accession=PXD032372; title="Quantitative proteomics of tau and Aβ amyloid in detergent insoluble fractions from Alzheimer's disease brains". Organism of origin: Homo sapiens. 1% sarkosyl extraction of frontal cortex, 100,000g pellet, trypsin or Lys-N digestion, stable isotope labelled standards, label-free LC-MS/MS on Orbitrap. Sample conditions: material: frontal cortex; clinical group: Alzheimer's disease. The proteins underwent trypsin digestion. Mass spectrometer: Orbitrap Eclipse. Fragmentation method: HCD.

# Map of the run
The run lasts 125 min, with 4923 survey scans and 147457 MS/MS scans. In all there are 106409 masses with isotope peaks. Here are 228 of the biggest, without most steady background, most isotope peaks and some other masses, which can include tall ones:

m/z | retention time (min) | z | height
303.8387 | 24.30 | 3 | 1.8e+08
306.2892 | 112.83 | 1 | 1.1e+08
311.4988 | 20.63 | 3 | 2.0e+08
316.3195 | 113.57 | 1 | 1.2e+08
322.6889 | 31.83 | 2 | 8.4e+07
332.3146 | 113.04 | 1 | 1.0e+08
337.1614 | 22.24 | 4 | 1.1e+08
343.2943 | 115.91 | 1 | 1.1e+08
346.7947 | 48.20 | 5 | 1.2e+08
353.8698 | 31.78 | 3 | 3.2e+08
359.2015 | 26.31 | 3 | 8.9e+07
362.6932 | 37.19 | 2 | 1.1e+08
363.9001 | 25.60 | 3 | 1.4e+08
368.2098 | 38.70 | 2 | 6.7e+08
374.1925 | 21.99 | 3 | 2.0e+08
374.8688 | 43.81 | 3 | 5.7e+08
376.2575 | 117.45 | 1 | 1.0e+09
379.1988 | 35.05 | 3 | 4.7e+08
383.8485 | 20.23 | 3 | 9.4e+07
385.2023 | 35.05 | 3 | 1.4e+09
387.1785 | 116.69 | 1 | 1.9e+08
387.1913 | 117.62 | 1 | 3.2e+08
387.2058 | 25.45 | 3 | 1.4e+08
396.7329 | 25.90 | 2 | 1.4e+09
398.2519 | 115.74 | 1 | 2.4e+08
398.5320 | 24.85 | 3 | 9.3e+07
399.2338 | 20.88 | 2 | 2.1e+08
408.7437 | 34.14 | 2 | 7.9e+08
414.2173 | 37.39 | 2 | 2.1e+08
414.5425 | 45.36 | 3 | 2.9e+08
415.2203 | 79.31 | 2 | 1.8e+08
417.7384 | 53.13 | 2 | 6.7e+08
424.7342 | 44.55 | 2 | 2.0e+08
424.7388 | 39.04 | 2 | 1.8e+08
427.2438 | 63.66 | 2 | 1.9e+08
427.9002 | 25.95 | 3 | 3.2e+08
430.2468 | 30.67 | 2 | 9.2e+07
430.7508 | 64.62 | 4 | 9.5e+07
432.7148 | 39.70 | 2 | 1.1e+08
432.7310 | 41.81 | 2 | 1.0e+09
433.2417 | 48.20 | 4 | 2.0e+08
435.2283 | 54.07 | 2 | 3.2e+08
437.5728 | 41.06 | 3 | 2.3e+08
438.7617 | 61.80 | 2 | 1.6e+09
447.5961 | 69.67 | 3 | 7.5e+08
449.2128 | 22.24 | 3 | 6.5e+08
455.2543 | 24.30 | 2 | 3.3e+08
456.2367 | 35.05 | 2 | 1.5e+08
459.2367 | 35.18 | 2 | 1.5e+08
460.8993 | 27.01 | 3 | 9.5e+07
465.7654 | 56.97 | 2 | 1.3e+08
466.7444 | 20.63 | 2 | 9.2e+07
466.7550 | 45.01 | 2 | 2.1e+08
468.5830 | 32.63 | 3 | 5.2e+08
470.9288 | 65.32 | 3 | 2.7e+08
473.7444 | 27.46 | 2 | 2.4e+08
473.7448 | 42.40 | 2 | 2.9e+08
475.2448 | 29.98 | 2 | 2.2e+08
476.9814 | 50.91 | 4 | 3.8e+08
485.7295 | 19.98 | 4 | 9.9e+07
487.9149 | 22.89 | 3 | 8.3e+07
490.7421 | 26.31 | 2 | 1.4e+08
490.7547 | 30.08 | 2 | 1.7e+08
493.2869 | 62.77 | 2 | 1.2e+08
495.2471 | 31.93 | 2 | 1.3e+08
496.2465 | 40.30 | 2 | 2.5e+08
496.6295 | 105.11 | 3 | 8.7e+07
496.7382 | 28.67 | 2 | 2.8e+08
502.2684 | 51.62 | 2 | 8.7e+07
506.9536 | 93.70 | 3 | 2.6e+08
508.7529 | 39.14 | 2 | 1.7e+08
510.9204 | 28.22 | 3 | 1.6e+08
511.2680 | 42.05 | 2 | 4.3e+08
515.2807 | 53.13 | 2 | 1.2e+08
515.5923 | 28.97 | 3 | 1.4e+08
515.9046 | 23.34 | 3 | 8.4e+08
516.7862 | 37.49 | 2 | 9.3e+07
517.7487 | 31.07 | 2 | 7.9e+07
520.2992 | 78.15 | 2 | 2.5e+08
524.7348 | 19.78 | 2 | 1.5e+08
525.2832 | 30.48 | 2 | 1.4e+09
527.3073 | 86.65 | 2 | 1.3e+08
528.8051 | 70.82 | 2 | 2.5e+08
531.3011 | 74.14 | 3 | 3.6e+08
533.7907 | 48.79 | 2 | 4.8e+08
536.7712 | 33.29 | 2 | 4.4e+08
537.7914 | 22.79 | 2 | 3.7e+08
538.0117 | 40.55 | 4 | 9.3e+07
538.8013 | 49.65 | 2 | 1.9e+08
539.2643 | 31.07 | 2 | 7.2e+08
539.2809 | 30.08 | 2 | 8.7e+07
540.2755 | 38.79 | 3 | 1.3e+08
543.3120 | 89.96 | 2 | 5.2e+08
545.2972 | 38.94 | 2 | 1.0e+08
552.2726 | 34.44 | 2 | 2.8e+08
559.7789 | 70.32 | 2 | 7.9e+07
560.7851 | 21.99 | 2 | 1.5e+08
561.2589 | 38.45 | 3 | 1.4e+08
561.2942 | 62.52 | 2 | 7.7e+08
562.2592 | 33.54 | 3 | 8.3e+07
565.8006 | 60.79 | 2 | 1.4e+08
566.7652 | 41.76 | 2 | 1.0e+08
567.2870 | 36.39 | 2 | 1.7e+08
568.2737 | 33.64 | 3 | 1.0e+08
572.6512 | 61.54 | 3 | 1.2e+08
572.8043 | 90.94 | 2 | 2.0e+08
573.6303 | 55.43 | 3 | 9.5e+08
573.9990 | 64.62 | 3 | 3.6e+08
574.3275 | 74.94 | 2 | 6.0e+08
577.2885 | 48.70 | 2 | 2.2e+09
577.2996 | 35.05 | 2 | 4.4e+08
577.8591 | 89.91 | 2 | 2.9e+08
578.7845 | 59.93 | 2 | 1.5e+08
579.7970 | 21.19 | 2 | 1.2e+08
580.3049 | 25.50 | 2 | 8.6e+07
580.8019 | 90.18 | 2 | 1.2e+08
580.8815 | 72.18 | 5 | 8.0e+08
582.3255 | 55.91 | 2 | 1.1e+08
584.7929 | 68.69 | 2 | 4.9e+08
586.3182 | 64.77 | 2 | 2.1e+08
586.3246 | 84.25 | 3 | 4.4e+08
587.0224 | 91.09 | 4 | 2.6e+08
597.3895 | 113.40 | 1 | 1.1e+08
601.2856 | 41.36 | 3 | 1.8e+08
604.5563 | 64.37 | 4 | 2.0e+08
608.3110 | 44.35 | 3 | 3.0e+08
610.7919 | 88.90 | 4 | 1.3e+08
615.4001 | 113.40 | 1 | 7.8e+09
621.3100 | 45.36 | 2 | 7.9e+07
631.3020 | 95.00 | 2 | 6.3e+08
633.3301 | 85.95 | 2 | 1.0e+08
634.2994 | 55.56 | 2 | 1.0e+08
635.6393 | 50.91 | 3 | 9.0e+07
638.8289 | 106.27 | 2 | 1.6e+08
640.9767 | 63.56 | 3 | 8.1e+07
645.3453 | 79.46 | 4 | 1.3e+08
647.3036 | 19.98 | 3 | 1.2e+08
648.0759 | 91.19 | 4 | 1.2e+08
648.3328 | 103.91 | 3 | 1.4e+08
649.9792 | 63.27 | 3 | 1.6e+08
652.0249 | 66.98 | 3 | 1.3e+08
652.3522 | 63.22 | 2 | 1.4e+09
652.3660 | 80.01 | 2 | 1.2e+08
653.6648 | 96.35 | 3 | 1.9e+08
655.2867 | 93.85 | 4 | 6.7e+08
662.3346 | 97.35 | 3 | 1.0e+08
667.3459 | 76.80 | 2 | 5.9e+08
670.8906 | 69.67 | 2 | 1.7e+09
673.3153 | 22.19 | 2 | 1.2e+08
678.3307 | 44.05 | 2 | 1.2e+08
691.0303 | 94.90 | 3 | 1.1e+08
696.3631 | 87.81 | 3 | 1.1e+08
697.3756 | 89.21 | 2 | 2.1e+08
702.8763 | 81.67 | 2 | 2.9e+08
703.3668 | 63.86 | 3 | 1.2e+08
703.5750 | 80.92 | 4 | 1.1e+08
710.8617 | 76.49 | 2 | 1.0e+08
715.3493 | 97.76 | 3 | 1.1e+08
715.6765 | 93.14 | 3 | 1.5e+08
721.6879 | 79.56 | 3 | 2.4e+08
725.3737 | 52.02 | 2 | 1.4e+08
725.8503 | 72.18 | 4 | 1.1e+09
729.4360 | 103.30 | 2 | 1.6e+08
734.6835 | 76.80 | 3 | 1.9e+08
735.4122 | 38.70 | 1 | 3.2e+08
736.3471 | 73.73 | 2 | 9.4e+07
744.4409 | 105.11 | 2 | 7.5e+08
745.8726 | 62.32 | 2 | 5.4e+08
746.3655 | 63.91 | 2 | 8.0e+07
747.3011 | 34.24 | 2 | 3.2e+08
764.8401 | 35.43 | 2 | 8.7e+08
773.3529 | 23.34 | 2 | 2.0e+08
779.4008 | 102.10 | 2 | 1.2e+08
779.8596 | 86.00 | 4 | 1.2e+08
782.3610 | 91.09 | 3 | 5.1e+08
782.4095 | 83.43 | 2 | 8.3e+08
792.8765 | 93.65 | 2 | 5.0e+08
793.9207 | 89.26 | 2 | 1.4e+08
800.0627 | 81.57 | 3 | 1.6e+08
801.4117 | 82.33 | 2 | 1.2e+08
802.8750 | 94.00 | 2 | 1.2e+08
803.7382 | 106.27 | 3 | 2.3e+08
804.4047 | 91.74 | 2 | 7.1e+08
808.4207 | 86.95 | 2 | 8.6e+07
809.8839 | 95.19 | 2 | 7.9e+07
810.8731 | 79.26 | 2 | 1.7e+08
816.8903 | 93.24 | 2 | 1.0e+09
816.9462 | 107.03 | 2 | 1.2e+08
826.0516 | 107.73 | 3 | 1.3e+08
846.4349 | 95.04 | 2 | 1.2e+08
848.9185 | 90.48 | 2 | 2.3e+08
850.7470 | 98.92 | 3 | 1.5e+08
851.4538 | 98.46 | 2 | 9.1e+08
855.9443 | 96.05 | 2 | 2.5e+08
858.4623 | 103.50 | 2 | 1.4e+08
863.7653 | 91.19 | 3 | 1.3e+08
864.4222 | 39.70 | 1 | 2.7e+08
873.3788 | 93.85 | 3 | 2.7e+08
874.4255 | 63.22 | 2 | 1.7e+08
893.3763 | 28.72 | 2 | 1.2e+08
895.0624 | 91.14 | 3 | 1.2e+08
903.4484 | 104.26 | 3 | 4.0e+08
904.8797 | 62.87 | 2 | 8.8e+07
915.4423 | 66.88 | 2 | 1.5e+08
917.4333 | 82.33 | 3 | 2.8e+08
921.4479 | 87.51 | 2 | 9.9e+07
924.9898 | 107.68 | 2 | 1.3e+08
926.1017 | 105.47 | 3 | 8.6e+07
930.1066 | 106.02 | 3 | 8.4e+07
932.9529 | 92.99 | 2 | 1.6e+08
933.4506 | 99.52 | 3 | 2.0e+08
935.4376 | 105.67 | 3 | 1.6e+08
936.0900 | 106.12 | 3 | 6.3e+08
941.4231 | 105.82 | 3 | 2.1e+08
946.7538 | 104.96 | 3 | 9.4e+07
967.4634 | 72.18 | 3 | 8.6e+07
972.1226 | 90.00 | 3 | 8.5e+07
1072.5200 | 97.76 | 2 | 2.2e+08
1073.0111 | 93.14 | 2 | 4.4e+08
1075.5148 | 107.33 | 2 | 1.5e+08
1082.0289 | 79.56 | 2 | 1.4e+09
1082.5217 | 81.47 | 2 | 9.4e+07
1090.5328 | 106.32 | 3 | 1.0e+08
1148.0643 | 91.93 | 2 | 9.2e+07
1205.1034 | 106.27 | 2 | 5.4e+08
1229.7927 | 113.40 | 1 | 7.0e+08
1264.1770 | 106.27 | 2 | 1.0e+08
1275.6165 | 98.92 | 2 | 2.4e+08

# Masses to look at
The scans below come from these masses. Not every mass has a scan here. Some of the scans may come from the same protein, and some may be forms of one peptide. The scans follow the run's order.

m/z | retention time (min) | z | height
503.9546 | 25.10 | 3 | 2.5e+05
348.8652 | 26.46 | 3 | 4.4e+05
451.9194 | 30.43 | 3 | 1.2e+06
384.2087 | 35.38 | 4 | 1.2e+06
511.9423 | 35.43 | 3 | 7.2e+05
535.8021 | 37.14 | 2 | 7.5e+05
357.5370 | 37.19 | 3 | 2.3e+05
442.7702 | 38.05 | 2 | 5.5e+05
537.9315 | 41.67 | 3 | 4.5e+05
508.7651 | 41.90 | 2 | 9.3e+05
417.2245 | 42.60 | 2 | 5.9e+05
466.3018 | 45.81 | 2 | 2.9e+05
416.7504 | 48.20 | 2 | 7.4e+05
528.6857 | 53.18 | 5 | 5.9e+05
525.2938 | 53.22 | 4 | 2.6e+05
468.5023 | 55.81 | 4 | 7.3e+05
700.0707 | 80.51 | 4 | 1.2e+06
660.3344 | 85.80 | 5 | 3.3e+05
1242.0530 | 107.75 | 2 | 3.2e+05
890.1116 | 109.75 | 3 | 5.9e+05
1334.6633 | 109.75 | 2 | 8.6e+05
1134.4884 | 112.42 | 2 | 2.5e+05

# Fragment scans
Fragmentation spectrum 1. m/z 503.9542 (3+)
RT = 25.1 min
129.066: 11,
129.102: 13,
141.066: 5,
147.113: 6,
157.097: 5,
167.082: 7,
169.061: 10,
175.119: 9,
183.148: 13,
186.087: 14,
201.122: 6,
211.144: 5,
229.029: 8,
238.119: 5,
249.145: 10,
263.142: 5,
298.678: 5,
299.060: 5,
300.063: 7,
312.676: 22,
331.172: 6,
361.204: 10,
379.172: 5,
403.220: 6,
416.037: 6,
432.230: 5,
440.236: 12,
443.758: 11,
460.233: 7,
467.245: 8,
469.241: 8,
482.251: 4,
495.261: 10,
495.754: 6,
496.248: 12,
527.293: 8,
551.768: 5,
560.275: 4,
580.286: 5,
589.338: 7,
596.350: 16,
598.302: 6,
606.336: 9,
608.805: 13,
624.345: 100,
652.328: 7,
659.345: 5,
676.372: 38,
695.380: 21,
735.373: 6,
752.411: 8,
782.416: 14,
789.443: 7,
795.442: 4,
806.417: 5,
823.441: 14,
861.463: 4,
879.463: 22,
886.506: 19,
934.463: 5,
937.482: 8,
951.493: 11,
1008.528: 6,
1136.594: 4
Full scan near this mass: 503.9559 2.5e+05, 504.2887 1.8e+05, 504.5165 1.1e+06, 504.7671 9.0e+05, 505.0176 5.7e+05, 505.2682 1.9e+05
Possible sequences:
#1 SSRPPVPISNATKR, probability 0.99
From: Calmodulin-regulated spectrin-associated protein 1 (CAMSAP1, Q5T5Y3)
Identified fragments:
624.345	b6
676.372	y6
312.676	b6^2
886.506	y8
596.350	a6
443.758	y8^2
361.204	b7^2
606.336	b6-H2O
175.119	y1
589.338	y5
331.172	b3
659.345	y6-NH3
263.142	b5^2
Likely co-fragmented peptide: GQQQRPLEAQPSAPGHSVK, 4+, precursor 504.52. Ions: y1 147.113, b2 186.087, y5 527.293, b5 598.302, y7 695.380, y8 782.416, y9 879.463, b8 937.482

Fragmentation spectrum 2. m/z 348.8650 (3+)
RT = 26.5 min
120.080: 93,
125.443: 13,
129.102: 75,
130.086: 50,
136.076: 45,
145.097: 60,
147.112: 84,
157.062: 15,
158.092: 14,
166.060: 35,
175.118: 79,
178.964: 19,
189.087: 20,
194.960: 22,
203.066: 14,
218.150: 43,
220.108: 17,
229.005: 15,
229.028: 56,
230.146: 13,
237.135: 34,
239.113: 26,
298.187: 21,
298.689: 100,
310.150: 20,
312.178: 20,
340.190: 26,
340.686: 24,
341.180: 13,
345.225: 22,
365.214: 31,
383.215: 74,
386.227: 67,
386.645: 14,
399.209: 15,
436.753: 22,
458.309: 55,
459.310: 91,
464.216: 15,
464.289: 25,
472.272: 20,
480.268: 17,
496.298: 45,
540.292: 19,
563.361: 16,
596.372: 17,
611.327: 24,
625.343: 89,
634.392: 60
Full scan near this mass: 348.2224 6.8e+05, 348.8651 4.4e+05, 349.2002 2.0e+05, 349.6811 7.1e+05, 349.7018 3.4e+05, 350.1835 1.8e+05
Possible sequences:
#1 TATHAVVFAK, probability 0.99
From: Peroxisomal acyl-coenzyme A oxidase 3 (ACOX3, O15254)
Identified fragments:
120.080	imm(F)
147.112	y1
129.102	y1-H2O
386.227	y7^2
145.097	a2
634.392	y6
130.086	y1-NH3
218.150	y2
365.214	y3
464.289	y4
340.686	b7^2
436.753	y8^2
472.272	y9^2
310.150	internal ATH
563.361	y5
464.216	b5-H2O

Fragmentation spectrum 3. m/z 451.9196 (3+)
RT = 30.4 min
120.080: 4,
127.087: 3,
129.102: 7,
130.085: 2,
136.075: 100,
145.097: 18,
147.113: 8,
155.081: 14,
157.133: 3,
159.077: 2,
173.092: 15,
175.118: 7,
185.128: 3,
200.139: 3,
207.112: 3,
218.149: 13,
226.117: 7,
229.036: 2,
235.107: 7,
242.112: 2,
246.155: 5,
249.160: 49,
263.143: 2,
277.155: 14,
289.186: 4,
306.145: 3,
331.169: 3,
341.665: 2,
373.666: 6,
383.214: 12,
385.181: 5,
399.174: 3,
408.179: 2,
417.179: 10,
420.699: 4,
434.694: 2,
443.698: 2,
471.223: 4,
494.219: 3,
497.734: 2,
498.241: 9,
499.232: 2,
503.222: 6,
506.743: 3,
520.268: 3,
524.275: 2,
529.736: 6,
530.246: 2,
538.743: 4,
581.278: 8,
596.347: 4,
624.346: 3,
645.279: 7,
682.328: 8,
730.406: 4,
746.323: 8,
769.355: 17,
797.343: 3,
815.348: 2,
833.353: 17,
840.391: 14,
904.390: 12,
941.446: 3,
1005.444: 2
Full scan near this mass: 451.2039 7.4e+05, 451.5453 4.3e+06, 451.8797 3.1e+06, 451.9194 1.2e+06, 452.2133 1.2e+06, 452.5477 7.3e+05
Compared with scan 1, the neutral mass is about 156.10 Da lighter. Shared peaks include that scan's b3, b5^2 and b6. Moved by the same mass: that scan's y6 to 520.268 (y5 here), y8 to 730.406 (y7 here).
Possible sequences:
#1 SSRPPVPISNATK, probability 0.90
From: Calmodulin-regulated spectrin-associated protein 1 (CAMSAP1, Q5T5Y3)
Identified fragments:
147.113	y1
129.102	y1-H2O
596.347	a6
730.406	y7
624.346	b6
520.268	y5
331.169	b3
130.085	y1-NH3
263.143	b5^2
Likely co-fragmented peptide: YLATASTM[+15.9949]DHAR, 3+, precursor 451.55. Ions: y1 175.118, y2 246.155, b2 277.155, y3 383.214, y4 498.241, y5 645.279, y6 746.323, y7 833.353, y8 904.390, y9 1005.444

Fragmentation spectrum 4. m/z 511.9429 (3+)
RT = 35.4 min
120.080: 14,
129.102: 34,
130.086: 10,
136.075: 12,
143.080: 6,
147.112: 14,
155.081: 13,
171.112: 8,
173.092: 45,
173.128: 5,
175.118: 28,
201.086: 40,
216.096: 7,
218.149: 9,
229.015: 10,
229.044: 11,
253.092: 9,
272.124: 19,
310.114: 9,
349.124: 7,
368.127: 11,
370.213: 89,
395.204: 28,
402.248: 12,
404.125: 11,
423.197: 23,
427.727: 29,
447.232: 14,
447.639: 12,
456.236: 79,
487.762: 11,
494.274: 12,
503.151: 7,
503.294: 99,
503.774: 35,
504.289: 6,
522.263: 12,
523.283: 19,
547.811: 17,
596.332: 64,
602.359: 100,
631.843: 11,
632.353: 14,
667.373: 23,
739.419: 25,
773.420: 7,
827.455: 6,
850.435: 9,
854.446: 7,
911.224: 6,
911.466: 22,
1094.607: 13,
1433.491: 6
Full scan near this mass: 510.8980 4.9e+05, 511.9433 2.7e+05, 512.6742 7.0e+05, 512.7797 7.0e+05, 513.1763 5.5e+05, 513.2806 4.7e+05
Possible sequences:
#1 AEAAPPLRPEHFAK, probability 0.90
From: Calmodulin-regulated spectrin-associated protein 1 (CAMSAP1, Q5T5Y3)
Identified fragments:
596.332	y10^2
173.092	a2
201.086	b2
129.102	y1-H2O
667.373	y12^2
272.124	b3
547.811	y9^2
147.112	y1
120.080	imm(F)
1094.607	y9
130.086	y1-NH3
218.149	y2

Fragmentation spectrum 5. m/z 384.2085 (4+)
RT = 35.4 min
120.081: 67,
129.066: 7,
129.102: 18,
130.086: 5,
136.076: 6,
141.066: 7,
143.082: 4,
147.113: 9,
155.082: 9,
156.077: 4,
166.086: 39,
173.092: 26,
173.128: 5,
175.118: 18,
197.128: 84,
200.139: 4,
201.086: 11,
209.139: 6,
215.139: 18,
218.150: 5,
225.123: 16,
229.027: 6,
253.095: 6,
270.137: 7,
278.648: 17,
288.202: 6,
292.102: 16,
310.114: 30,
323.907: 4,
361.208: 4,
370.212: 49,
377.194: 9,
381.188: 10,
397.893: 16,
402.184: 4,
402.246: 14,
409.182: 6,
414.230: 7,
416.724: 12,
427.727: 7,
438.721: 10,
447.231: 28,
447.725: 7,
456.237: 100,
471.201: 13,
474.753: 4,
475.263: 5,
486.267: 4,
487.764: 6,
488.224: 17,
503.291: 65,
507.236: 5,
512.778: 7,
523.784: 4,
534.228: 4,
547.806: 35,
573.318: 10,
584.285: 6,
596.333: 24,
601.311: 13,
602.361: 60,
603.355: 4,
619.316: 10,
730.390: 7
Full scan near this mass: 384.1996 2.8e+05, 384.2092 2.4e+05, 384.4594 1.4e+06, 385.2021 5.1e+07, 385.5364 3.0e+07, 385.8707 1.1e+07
The same neutral mass as scan 4, at another charge and at about the same time. The peaks in common include that scan's b2, y1, y2, y9^2 and y10^2.
Possible sequences:
#1 AEAAPPLRPEHFAK, probability 0.90
From: Calmodulin-regulated spectrin-associated protein 1 (CAMSAP1, Q5T5Y3)
Identified fragments:
120.081	imm(F)
547.806	y9^2
173.092	a2
596.333	y10^2
129.102	y1-H2O
397.893	y10^3
201.086	b2
147.113	y1
130.086	y1-NH3
218.150	y2
200.139	y2-H2O

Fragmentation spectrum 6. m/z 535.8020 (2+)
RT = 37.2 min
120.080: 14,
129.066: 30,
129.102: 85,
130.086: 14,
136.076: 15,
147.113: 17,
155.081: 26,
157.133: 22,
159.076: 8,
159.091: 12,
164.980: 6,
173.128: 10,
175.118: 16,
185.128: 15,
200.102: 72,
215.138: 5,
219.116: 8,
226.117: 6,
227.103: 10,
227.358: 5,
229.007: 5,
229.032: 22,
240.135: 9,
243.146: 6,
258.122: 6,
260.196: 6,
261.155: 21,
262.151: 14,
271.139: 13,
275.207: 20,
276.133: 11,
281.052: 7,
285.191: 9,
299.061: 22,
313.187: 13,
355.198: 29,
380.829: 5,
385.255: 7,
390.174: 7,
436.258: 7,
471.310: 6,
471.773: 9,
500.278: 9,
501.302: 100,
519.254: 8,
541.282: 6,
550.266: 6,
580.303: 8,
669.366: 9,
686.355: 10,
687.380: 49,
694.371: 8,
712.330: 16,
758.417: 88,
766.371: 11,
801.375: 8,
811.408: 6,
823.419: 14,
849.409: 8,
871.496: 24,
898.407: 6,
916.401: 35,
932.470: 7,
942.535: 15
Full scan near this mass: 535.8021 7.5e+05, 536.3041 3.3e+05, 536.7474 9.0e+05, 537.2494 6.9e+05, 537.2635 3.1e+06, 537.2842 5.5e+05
Possible sequences:
#1 GAAIAWPEKK, probability 0.99
From: Calmodulin-regulated spectrin-associated protein 1 (CAMSAP1, Q5T5Y3)
Identified fragments:
501.302	y4
758.417	y6
129.102	y1-H2O
200.102	b3
687.380	y5
129.066	b2
355.198	internal PEK
871.496	y7
157.133	internal AI-CO
275.207	y2
147.113	y1
942.535	y8
185.128	internal AI
130.086	y1-NH3
313.187	b4
159.091	imm(W)
227.103	internal PE
285.191	a4
669.366	y5-H2O
471.773	y8^2
436.258	y7^2
258.122	internal AW
Likely co-fragmented peptide: GVDDGEDIPR, 2+, precursor 536.75. Ions: y1 175.118, y3 385.255, y4 500.278, y7 801.375, y8 916.401

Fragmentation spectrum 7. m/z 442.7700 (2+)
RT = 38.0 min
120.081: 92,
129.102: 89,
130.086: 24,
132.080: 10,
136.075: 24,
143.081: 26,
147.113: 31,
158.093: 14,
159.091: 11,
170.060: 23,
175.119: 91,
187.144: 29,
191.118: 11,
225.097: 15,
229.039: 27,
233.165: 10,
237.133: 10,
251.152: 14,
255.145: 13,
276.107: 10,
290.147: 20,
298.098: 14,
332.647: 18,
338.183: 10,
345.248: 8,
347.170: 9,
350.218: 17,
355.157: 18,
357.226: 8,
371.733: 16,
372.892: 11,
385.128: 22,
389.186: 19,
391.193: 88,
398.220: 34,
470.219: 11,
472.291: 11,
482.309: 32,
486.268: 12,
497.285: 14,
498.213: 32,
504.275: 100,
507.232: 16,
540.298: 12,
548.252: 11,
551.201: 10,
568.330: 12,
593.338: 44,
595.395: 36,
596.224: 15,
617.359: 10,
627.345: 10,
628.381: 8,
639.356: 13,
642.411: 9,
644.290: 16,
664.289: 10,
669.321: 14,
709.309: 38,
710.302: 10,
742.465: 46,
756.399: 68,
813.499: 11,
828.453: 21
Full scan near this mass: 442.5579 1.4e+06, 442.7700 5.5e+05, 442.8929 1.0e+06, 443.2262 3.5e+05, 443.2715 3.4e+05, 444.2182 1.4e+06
Possible sequences:
#1 AAFLHVVK, probability 0.99
From: Calmodulin-regulated spectrin-associated protein 1 (CAMSAP1, Q5T5Y3)
Identified fragments:
120.081	imm(F)
129.102	y1-H2O
742.465	y6
595.395	y5
398.220	internal FLH
482.309	y4
147.113	y1
143.081	b2
130.086	y1-NH3
290.147	b3
350.218	internal LHV
371.733	y6^2
497.285	internal FLHV
639.356	b6
540.298	b5
813.499	y7
345.248	y3
Likely co-fragmented peptide: ISHC[+57.0215]PNILTDR, 3+, precursor 442.56. Ions: y1 175.119, b3 338.183, y3 391.193, b4 498.213, y4 504.275, y5 617.359, b6 709.309, y7 828.453

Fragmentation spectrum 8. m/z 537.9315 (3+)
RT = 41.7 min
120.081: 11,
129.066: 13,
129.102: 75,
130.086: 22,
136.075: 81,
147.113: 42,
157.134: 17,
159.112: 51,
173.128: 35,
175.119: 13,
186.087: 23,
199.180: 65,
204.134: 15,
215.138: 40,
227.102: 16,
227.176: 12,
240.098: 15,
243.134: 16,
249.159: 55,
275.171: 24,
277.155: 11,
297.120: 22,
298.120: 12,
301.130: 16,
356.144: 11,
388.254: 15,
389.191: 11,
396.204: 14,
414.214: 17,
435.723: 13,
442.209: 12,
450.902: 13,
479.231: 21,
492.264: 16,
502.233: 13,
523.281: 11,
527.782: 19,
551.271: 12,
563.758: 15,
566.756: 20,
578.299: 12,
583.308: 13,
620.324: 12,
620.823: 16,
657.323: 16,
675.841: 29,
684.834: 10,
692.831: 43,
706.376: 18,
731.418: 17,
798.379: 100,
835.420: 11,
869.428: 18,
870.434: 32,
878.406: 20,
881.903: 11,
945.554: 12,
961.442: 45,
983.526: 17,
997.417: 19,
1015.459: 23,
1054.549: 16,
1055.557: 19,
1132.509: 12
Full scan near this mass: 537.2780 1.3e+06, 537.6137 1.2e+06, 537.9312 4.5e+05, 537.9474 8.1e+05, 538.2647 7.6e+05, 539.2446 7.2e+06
Possible sequences:
#1 HYLHPEEPEYLGK, probability 0.99
From: Calmodulin-regulated spectrin-associated protein 1 (CAMSAP1, Q5T5Y3)
Identified fragments:
136.075	imm(Y)
129.102	y1-H2O
159.112	y3^2
147.113	y1
130.086	y1-NH3
566.756	b9^2
706.376	y6
414.214	b3
301.130	b2
204.134	y2
396.204	b3-H2O
502.233	b8^2
1132.509	b9
551.271	b4
389.191	b6^2
835.420	y7
356.144	internal PEE

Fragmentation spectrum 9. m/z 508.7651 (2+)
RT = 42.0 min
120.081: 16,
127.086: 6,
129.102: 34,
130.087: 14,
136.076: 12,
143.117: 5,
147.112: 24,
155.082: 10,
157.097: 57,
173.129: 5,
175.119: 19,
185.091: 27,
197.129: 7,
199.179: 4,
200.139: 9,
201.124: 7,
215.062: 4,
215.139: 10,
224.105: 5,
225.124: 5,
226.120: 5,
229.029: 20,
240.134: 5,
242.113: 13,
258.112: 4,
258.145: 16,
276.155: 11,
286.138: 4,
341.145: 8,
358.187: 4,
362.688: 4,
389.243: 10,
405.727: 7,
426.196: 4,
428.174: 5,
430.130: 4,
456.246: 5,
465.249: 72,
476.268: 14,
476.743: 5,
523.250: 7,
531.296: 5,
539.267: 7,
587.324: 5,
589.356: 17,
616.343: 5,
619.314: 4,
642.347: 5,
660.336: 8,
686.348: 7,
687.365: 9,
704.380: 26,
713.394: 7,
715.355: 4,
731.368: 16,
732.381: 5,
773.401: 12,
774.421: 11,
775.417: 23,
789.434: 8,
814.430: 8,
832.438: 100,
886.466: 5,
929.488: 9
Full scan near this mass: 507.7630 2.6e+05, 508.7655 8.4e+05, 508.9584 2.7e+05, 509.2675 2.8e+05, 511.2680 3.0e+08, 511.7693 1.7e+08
Possible sequences:
#1 SPGADLSLEK, probability 0.99
From: Peroxisomal acyl-coenzyme A oxidase 3 (ACOX3, O15254)
Identified fragments:
832.438	y8
465.249	y9^2
157.097	a2
129.102	y1-H2O
185.091	b2
704.380	y6
147.112	y1
775.417	y7
589.356	y5
258.145	y2-H2O
130.087	y1-NH3
476.268	y4
242.113	b3
276.155	y2
155.082	internal PG
389.243	y3
929.488	y9
341.145	internal PGAD
814.430	y8-H2O
523.250	b6-H2O
201.124	internal LS
127.086	internal PG-CO
456.246	y9-H2O^2
173.129	internal LS-CO
226.120	internal PGA
428.174	b5
224.105	b3-H2O

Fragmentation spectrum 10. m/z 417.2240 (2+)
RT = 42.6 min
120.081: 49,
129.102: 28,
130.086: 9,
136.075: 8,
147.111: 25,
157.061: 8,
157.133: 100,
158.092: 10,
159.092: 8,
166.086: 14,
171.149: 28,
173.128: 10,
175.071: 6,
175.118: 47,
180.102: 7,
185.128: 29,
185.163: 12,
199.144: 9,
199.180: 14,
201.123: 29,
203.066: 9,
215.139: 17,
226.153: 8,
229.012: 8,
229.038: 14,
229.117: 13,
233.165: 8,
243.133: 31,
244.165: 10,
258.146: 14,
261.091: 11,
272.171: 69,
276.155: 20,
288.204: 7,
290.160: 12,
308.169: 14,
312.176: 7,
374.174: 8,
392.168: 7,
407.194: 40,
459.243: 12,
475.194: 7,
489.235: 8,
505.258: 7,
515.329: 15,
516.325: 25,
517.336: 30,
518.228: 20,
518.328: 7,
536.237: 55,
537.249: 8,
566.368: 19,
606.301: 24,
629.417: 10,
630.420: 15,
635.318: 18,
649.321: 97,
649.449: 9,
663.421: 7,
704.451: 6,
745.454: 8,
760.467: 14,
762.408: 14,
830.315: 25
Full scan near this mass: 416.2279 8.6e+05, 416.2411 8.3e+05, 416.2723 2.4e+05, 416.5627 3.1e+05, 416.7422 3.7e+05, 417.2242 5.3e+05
Possible sequences:
#1 ALIEMEK, probability 0.98
From: Non-POU domain-containing octamer-binding protein (NONO, Q15233)
Identified fragments:
157.133	a2
649.321	y5
536.237	y4
407.194	y3
185.128	b2
129.102	y1-H2O
147.111	y1
276.155	y2
518.228	y4-H2O
762.408	y6
258.146	y2-H2O
130.086	y1-NH3
374.174	internal IEM

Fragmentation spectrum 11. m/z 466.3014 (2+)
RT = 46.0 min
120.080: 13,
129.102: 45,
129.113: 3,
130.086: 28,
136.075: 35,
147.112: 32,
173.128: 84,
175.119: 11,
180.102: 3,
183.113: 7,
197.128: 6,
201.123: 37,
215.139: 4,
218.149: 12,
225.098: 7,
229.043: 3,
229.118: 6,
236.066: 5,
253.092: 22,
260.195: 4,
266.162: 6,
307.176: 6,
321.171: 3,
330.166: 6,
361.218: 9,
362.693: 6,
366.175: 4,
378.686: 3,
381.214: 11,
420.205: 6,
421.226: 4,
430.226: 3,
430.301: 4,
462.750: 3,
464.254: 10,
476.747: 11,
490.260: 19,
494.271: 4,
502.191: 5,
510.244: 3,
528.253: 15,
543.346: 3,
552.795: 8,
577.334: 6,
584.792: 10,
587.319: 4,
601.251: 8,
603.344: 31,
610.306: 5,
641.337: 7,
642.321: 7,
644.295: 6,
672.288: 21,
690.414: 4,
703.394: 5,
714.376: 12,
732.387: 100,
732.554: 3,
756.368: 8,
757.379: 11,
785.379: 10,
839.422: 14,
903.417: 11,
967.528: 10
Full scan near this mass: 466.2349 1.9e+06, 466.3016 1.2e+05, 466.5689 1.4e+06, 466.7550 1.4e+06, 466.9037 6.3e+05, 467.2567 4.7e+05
Possible sequences:
#1 KIFPSVIK, probability 0.55
From: E3 ubiquitin-protein ligase UBR1 (UBR1, Q8IWV7), if the peptide is right
Identified fragments:
129.102	y1-H2O
147.112	y1
130.086	y1-NH3
120.080	imm(F)
260.195	y2
215.139	y4-NH3^2
690.414	y6
543.346	y5
Likely co-fragmented peptide: LDHKFDLM[+15.9949]YAK, 3+, precursor 466.23. Ions: y2 218.149, b2 229.118, b3 366.175, y3 381.214, b4 494.271, y4 528.253, b5 641.337, b6 756.368

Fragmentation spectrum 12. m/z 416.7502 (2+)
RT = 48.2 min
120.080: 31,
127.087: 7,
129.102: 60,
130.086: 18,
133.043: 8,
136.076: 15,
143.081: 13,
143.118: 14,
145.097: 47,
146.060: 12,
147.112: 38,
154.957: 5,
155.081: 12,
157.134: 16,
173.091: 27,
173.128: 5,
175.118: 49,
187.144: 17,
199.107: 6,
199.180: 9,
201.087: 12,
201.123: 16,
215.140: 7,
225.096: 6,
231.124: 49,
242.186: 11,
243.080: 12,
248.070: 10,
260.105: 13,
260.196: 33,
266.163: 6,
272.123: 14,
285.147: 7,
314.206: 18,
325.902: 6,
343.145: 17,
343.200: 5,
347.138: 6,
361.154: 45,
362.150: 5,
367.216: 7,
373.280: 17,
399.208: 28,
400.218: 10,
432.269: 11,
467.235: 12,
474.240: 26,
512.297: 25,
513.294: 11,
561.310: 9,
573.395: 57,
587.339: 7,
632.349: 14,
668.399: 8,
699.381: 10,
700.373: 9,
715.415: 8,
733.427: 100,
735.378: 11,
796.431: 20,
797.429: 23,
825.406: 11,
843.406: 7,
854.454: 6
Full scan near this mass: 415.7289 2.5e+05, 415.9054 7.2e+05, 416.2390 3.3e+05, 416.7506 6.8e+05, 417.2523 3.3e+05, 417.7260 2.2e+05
Possible sequences:
#1 VC[+57.0215]SLILK, probability 0.98
From: Calmodulin-regulated spectrin-associated protein 1 (CAMSAP1, Q5T5Y3)
Identified fragments:
733.427	y6
129.102	y1-H2O
573.395	y5
361.154	internal C[+57.0215]SL
147.112	y1
260.196	y2
474.240	internal C[+57.0215]SLI
314.206	internal SLI
130.086	y1-NH3
343.145	internal C[+57.0215]SL-H2O
373.280	y3
260.105	b2
242.186	y2-H2O
133.043	imm(C(cam))
715.415	y6-H2O
367.216	y6^2
347.138	b3

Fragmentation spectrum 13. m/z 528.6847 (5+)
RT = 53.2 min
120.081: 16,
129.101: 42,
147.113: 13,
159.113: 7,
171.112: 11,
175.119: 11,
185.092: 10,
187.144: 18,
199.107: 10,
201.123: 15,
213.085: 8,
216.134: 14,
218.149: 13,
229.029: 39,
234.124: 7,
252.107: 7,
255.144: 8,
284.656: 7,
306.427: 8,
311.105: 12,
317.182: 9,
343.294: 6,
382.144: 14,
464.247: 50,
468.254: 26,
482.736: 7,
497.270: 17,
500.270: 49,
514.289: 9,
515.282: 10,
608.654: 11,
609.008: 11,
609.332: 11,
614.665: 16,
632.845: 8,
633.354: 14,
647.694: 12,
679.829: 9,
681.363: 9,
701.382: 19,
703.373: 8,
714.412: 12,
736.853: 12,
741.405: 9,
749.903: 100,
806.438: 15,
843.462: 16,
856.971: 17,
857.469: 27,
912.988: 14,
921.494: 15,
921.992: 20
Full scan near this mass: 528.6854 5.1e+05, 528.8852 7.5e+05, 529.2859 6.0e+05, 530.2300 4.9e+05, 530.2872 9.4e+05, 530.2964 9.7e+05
Possible sequences:
#1 SKTPTPSVETLPHLRPFPASSHPR, probability 0.90
From: Calmodulin-regulated spectrin-associated protein 1 (CAMSAP1, Q5T5Y3)
Identified fragments:
749.903	y13^2
464.247	b9^2
500.270	y13^3
857.469	y15^2+i
921.992	y16^2+i
701.382	y12^2
856.971	y15^2
497.270	b5-H2O
120.081	imm(F)
614.665	y16^3
921.494	y16^2
806.438	y14^2
216.134	b2
912.988	y16-NH3^2
647.694	y17^3
175.119	y1
185.092	internal PS
199.107	b2-NH3
515.282	b5
681.363	b7-H2O
317.182	b3
255.144	y2-NH3
632.845	y11^2

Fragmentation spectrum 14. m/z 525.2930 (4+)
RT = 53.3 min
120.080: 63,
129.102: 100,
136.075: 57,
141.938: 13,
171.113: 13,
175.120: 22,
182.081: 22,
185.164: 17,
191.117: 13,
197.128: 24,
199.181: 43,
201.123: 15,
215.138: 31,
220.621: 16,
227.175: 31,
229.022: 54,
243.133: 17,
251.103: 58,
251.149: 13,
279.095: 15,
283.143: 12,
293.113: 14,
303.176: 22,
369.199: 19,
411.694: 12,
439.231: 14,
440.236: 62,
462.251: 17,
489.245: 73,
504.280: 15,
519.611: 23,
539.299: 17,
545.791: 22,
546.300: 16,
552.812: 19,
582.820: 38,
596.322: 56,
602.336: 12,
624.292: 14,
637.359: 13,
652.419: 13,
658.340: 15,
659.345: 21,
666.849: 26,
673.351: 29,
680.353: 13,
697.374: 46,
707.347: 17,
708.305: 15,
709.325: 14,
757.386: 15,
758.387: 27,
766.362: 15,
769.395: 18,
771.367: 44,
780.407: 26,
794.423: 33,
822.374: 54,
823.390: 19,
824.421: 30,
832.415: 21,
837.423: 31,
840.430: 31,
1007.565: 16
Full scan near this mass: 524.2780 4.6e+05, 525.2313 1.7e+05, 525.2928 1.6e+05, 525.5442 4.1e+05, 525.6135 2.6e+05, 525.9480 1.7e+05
Possible sequences:
#1 VKAPVHFVEPLSPTGVAGHR, probability 0.90
From: Calmodulin-regulated spectrin-associated protein 1 (CAMSAP1, Q5T5Y3)
Identified fragments:
120.080	imm(F)
440.236	y4
596.322	y6
697.374	y7
794.423	y8
175.120	y1
369.199	y3
552.812	b10^2
539.299	y5
546.300	y11^2
220.621	y4^2
1007.565	b9
504.280	b9^2
680.353	y7-NH3

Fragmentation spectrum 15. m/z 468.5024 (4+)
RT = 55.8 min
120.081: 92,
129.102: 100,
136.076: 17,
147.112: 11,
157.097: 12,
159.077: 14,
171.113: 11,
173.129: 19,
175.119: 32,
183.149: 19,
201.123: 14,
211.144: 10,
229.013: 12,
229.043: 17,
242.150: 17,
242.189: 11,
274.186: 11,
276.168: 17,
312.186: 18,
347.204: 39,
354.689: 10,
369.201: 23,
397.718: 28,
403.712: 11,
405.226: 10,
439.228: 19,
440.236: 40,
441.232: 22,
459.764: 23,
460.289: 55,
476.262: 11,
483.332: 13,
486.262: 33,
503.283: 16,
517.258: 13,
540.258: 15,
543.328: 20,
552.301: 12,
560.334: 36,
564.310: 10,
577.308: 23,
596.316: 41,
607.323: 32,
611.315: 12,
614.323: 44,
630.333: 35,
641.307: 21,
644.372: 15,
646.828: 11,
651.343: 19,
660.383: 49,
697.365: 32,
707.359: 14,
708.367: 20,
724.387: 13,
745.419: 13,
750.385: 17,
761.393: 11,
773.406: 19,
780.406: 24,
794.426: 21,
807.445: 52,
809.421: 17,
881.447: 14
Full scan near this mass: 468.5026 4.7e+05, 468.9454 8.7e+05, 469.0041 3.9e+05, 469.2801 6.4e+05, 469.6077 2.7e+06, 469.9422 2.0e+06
Relative to scan 14, the neutral mass is about 227.16 Da lighter. Shared peaks include that scan's y1, y3, y4, y6, y7 and y8. Moved by the same mass, divided by the ion's charge: scan 14's b9 to 780.406 (b7 here), b10^2 to 439.228 (b8^2 here).
Possible sequences:
#1 APVHFVEPLSPTGVAGHR, probability 0.99
From: Calmodulin-regulated spectrin-associated protein 1 (CAMSAP1, Q5T5Y3)
Identified fragments:
120.081	imm(F)
596.316	y6
440.236	y4
697.365	y7
175.119	y1
397.718	y8^2
780.406	b7
369.201	y3
441.232	y9^2
794.426	y8
439.228	b8^2
651.343	y13-H2O^2
881.447	y9
552.301	b5
405.226	b4
Likely co-fragmented peptide: LKGAILTTM[+15.9949]LATR, 3+, precursor 468.95. Ions: y2 276.168, y3 347.204, y4 460.289, b5 483.332, y5 607.323, y6 708.367, y7 809.421

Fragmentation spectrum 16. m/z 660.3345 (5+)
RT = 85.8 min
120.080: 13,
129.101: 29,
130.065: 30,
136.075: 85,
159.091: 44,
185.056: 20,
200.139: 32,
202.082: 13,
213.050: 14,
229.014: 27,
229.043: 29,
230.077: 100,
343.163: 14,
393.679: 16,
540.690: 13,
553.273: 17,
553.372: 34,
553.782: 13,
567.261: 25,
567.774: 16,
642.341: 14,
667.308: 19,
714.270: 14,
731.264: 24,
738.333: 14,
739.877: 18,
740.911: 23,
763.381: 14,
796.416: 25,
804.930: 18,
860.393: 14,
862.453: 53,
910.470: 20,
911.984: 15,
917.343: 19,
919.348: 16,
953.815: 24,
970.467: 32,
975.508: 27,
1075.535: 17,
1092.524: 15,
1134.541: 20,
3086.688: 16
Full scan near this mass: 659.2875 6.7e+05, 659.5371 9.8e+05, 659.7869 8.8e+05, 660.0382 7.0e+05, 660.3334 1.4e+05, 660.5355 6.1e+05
Possible sequences:
#1 DNIPEDLRDPFYVDQYEQEHIKPPVIK, probability 0.90
From: Calmodulin-regulated spectrin-associated protein 1 (CAMSAP1, Q5T5Y3)
Identified fragments:
230.077	b2
136.075	imm(Y)
862.453	y14^2
553.372	y5
129.101	y1-H2O
796.416	y13-NH3^2
740.911	y12^2
910.470	y22^3
804.930	y13^2
911.984	y15^2
738.333	b12^2
343.163	b3
213.050	b2-NH3
202.082	a2
120.080	imm(F)

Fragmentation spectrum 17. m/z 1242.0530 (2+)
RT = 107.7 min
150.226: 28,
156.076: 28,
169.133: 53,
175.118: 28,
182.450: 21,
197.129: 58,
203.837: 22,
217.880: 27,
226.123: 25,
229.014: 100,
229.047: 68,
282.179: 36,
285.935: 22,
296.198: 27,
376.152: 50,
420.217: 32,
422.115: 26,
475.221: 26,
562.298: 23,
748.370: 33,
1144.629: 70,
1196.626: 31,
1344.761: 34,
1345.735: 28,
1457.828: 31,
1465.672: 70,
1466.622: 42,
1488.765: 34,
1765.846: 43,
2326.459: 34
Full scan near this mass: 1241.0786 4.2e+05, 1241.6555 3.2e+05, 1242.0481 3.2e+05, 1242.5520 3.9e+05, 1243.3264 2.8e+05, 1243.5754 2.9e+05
Possible sequences:
#1 DYPVVSIEDPFDQDDWAAWSK, probability 0.90
From: Gamma-enolase (ENO2, P09104)
Identified fragments:
376.152	b3
748.370	y6
420.217	y3
475.221	b4
562.298	y5

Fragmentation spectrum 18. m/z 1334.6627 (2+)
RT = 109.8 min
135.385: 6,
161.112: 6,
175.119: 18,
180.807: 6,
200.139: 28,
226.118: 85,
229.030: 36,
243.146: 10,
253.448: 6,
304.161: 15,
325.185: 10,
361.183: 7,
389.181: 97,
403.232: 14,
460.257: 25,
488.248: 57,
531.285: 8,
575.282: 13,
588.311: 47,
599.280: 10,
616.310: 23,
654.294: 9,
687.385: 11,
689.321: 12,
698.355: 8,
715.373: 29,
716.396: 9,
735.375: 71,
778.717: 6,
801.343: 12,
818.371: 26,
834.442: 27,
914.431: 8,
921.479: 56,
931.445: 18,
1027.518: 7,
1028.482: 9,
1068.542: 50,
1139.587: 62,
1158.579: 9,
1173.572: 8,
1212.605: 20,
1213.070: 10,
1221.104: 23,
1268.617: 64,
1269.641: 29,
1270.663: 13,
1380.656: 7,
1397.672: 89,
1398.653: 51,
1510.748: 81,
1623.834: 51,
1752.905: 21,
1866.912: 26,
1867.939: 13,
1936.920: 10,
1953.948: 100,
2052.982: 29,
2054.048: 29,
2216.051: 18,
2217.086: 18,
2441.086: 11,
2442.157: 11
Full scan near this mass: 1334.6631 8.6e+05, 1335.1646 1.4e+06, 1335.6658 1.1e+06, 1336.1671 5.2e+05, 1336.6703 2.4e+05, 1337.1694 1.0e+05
Possible sequences:
#1 NLPQYVSNELLEEAFSVFGQVER, probability 0.99
From: Non-POU domain-containing octamer-binding protein (NONO, Q15233)
Identified fragments:
1953.948	y17
389.181	internal PQY
1397.672	y12
226.118	internal PQ
1510.748	y13
735.375	y6
1268.617	y11
1139.587	y10
488.248	internal PQYV
921.479	y8
1623.834	y14
1068.542	y9
588.311	y5
715.373	b6
200.139	a2
834.442	y7
1866.912	y16
1221.104	y21^2
616.310	b5
1752.905	y15
1212.605	y21-NH3^2
175.119	y1
2216.051	y19
304.161	y2
403.232	y3
575.282	internal PQYVS
689.321	internal PQYVSN
687.385	a6
599.280	b5-NH3
1936.920	y17-NH3
325.185	b3
1028.482	b9-NH3
1158.579	b10
531.285	y4
698.355	b6-NH3
1380.656	y12-NH3

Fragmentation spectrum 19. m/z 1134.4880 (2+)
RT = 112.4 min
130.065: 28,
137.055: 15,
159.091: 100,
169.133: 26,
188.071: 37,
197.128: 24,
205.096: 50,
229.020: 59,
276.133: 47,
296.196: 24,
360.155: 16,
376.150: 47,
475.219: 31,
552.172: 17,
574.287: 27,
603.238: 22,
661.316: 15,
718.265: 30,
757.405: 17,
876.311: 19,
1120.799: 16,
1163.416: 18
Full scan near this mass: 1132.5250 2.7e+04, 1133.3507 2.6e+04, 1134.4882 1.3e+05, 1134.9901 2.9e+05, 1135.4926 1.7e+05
Possible sequences:
#1 DYPVVSIEDPFDQDDWAAW, probability 0.90
From: Gamma-enolase (ENO2, P09104)
Identified fragments:
159.091	imm(W)
205.096	y1
276.133	y2
376.150	b3
475.219	b4
718.265	internal PFDQDD
574.287	b5
169.133	internal PV-CO
296.196	internal PVV
197.128	internal PV
603.238	internal PFDQD
360.155	internal DPF
661.316	b6

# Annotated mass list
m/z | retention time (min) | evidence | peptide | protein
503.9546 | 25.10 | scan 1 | SSRPPVPISNATKR | CAMSAP1
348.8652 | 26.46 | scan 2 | TATHAVVFAK | ACOX3
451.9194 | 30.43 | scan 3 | SSRPPVPISNATK | CAMSAP1
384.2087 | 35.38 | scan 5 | AEAAPPLRPEHFAK | CAMSAP1
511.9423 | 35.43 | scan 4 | AEAAPPLRPEHFAK | CAMSAP1
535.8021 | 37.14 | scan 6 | GAAIAWPEKK | CAMSAP1
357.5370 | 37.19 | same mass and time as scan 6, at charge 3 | GAAIAWPEKK | CAMSAP1
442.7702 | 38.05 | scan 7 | AAFLHVVK | CAMSAP1
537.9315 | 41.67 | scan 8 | HYLHPEEPEYLGK | CAMSAP1
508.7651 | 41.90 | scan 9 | SPGADLSLEK | ACOX3
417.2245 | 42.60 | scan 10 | ALIEMEK | NONO
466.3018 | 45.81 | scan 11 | KIFPSVIK (uncertain) | UBR1, if the peptide is right
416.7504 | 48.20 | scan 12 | VC[+57.0215]SLILK | CAMSAP1
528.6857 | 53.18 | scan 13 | SKTPTPSVETLPHLRPFPASSHPR | CAMSAP1
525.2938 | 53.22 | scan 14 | VKAPVHFVEPLSPTGVAGHR | CAMSAP1
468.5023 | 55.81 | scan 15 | APVHFVEPLSPTGVAGHR | CAMSAP1
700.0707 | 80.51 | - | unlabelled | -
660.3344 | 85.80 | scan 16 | DNIPEDLRDPFYVDQYEQEHIKPPVIK | CAMSAP1
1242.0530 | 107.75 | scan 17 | DYPVVSIEDPFDQDDWAAWSK | ENO2
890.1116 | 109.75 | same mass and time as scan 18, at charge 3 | NLPQYVSNELLEEAFSVFGQVER | NONO
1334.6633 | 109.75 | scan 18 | NLPQYVSNELLEEAFSVFGQVER | NONO
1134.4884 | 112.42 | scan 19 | DYPVVSIEDPFDQDDWAAW | ENO2

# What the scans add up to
- Scans 1, 3, 4, 5, 6, 7, 8, 12, 13, 14, 15 and 16: 11 peptides of Calmodulin-regulated spectrin-associated protein 1 (CAMSAP1, Q5T5Y3). These scans cover residues 54-80, 91-97, 357-370, 398-410, 456-465, 913-920, 924-937, 1069-1088 and 1120-1143 of its 1602 residues.
- Scans 2 and 9: 2 peptides of Peroxisomal acyl-coenzyme A oxidase 3 (ACOX3, O15254). These scans cover residues 64-73 and 203-212 of its 700 residues.
- Scans 10 and 18: 2 peptides of Non-POU domain-containing octamer-binding protein (NONO, Q15233). These scans cover residues 154-176 and 273-279 of its 471 residues.
- Scans 17 and 19: 2 peptides of Gamma-enolase (ENO2, P09104). These scans cover residues 286-306 of its 434 residues.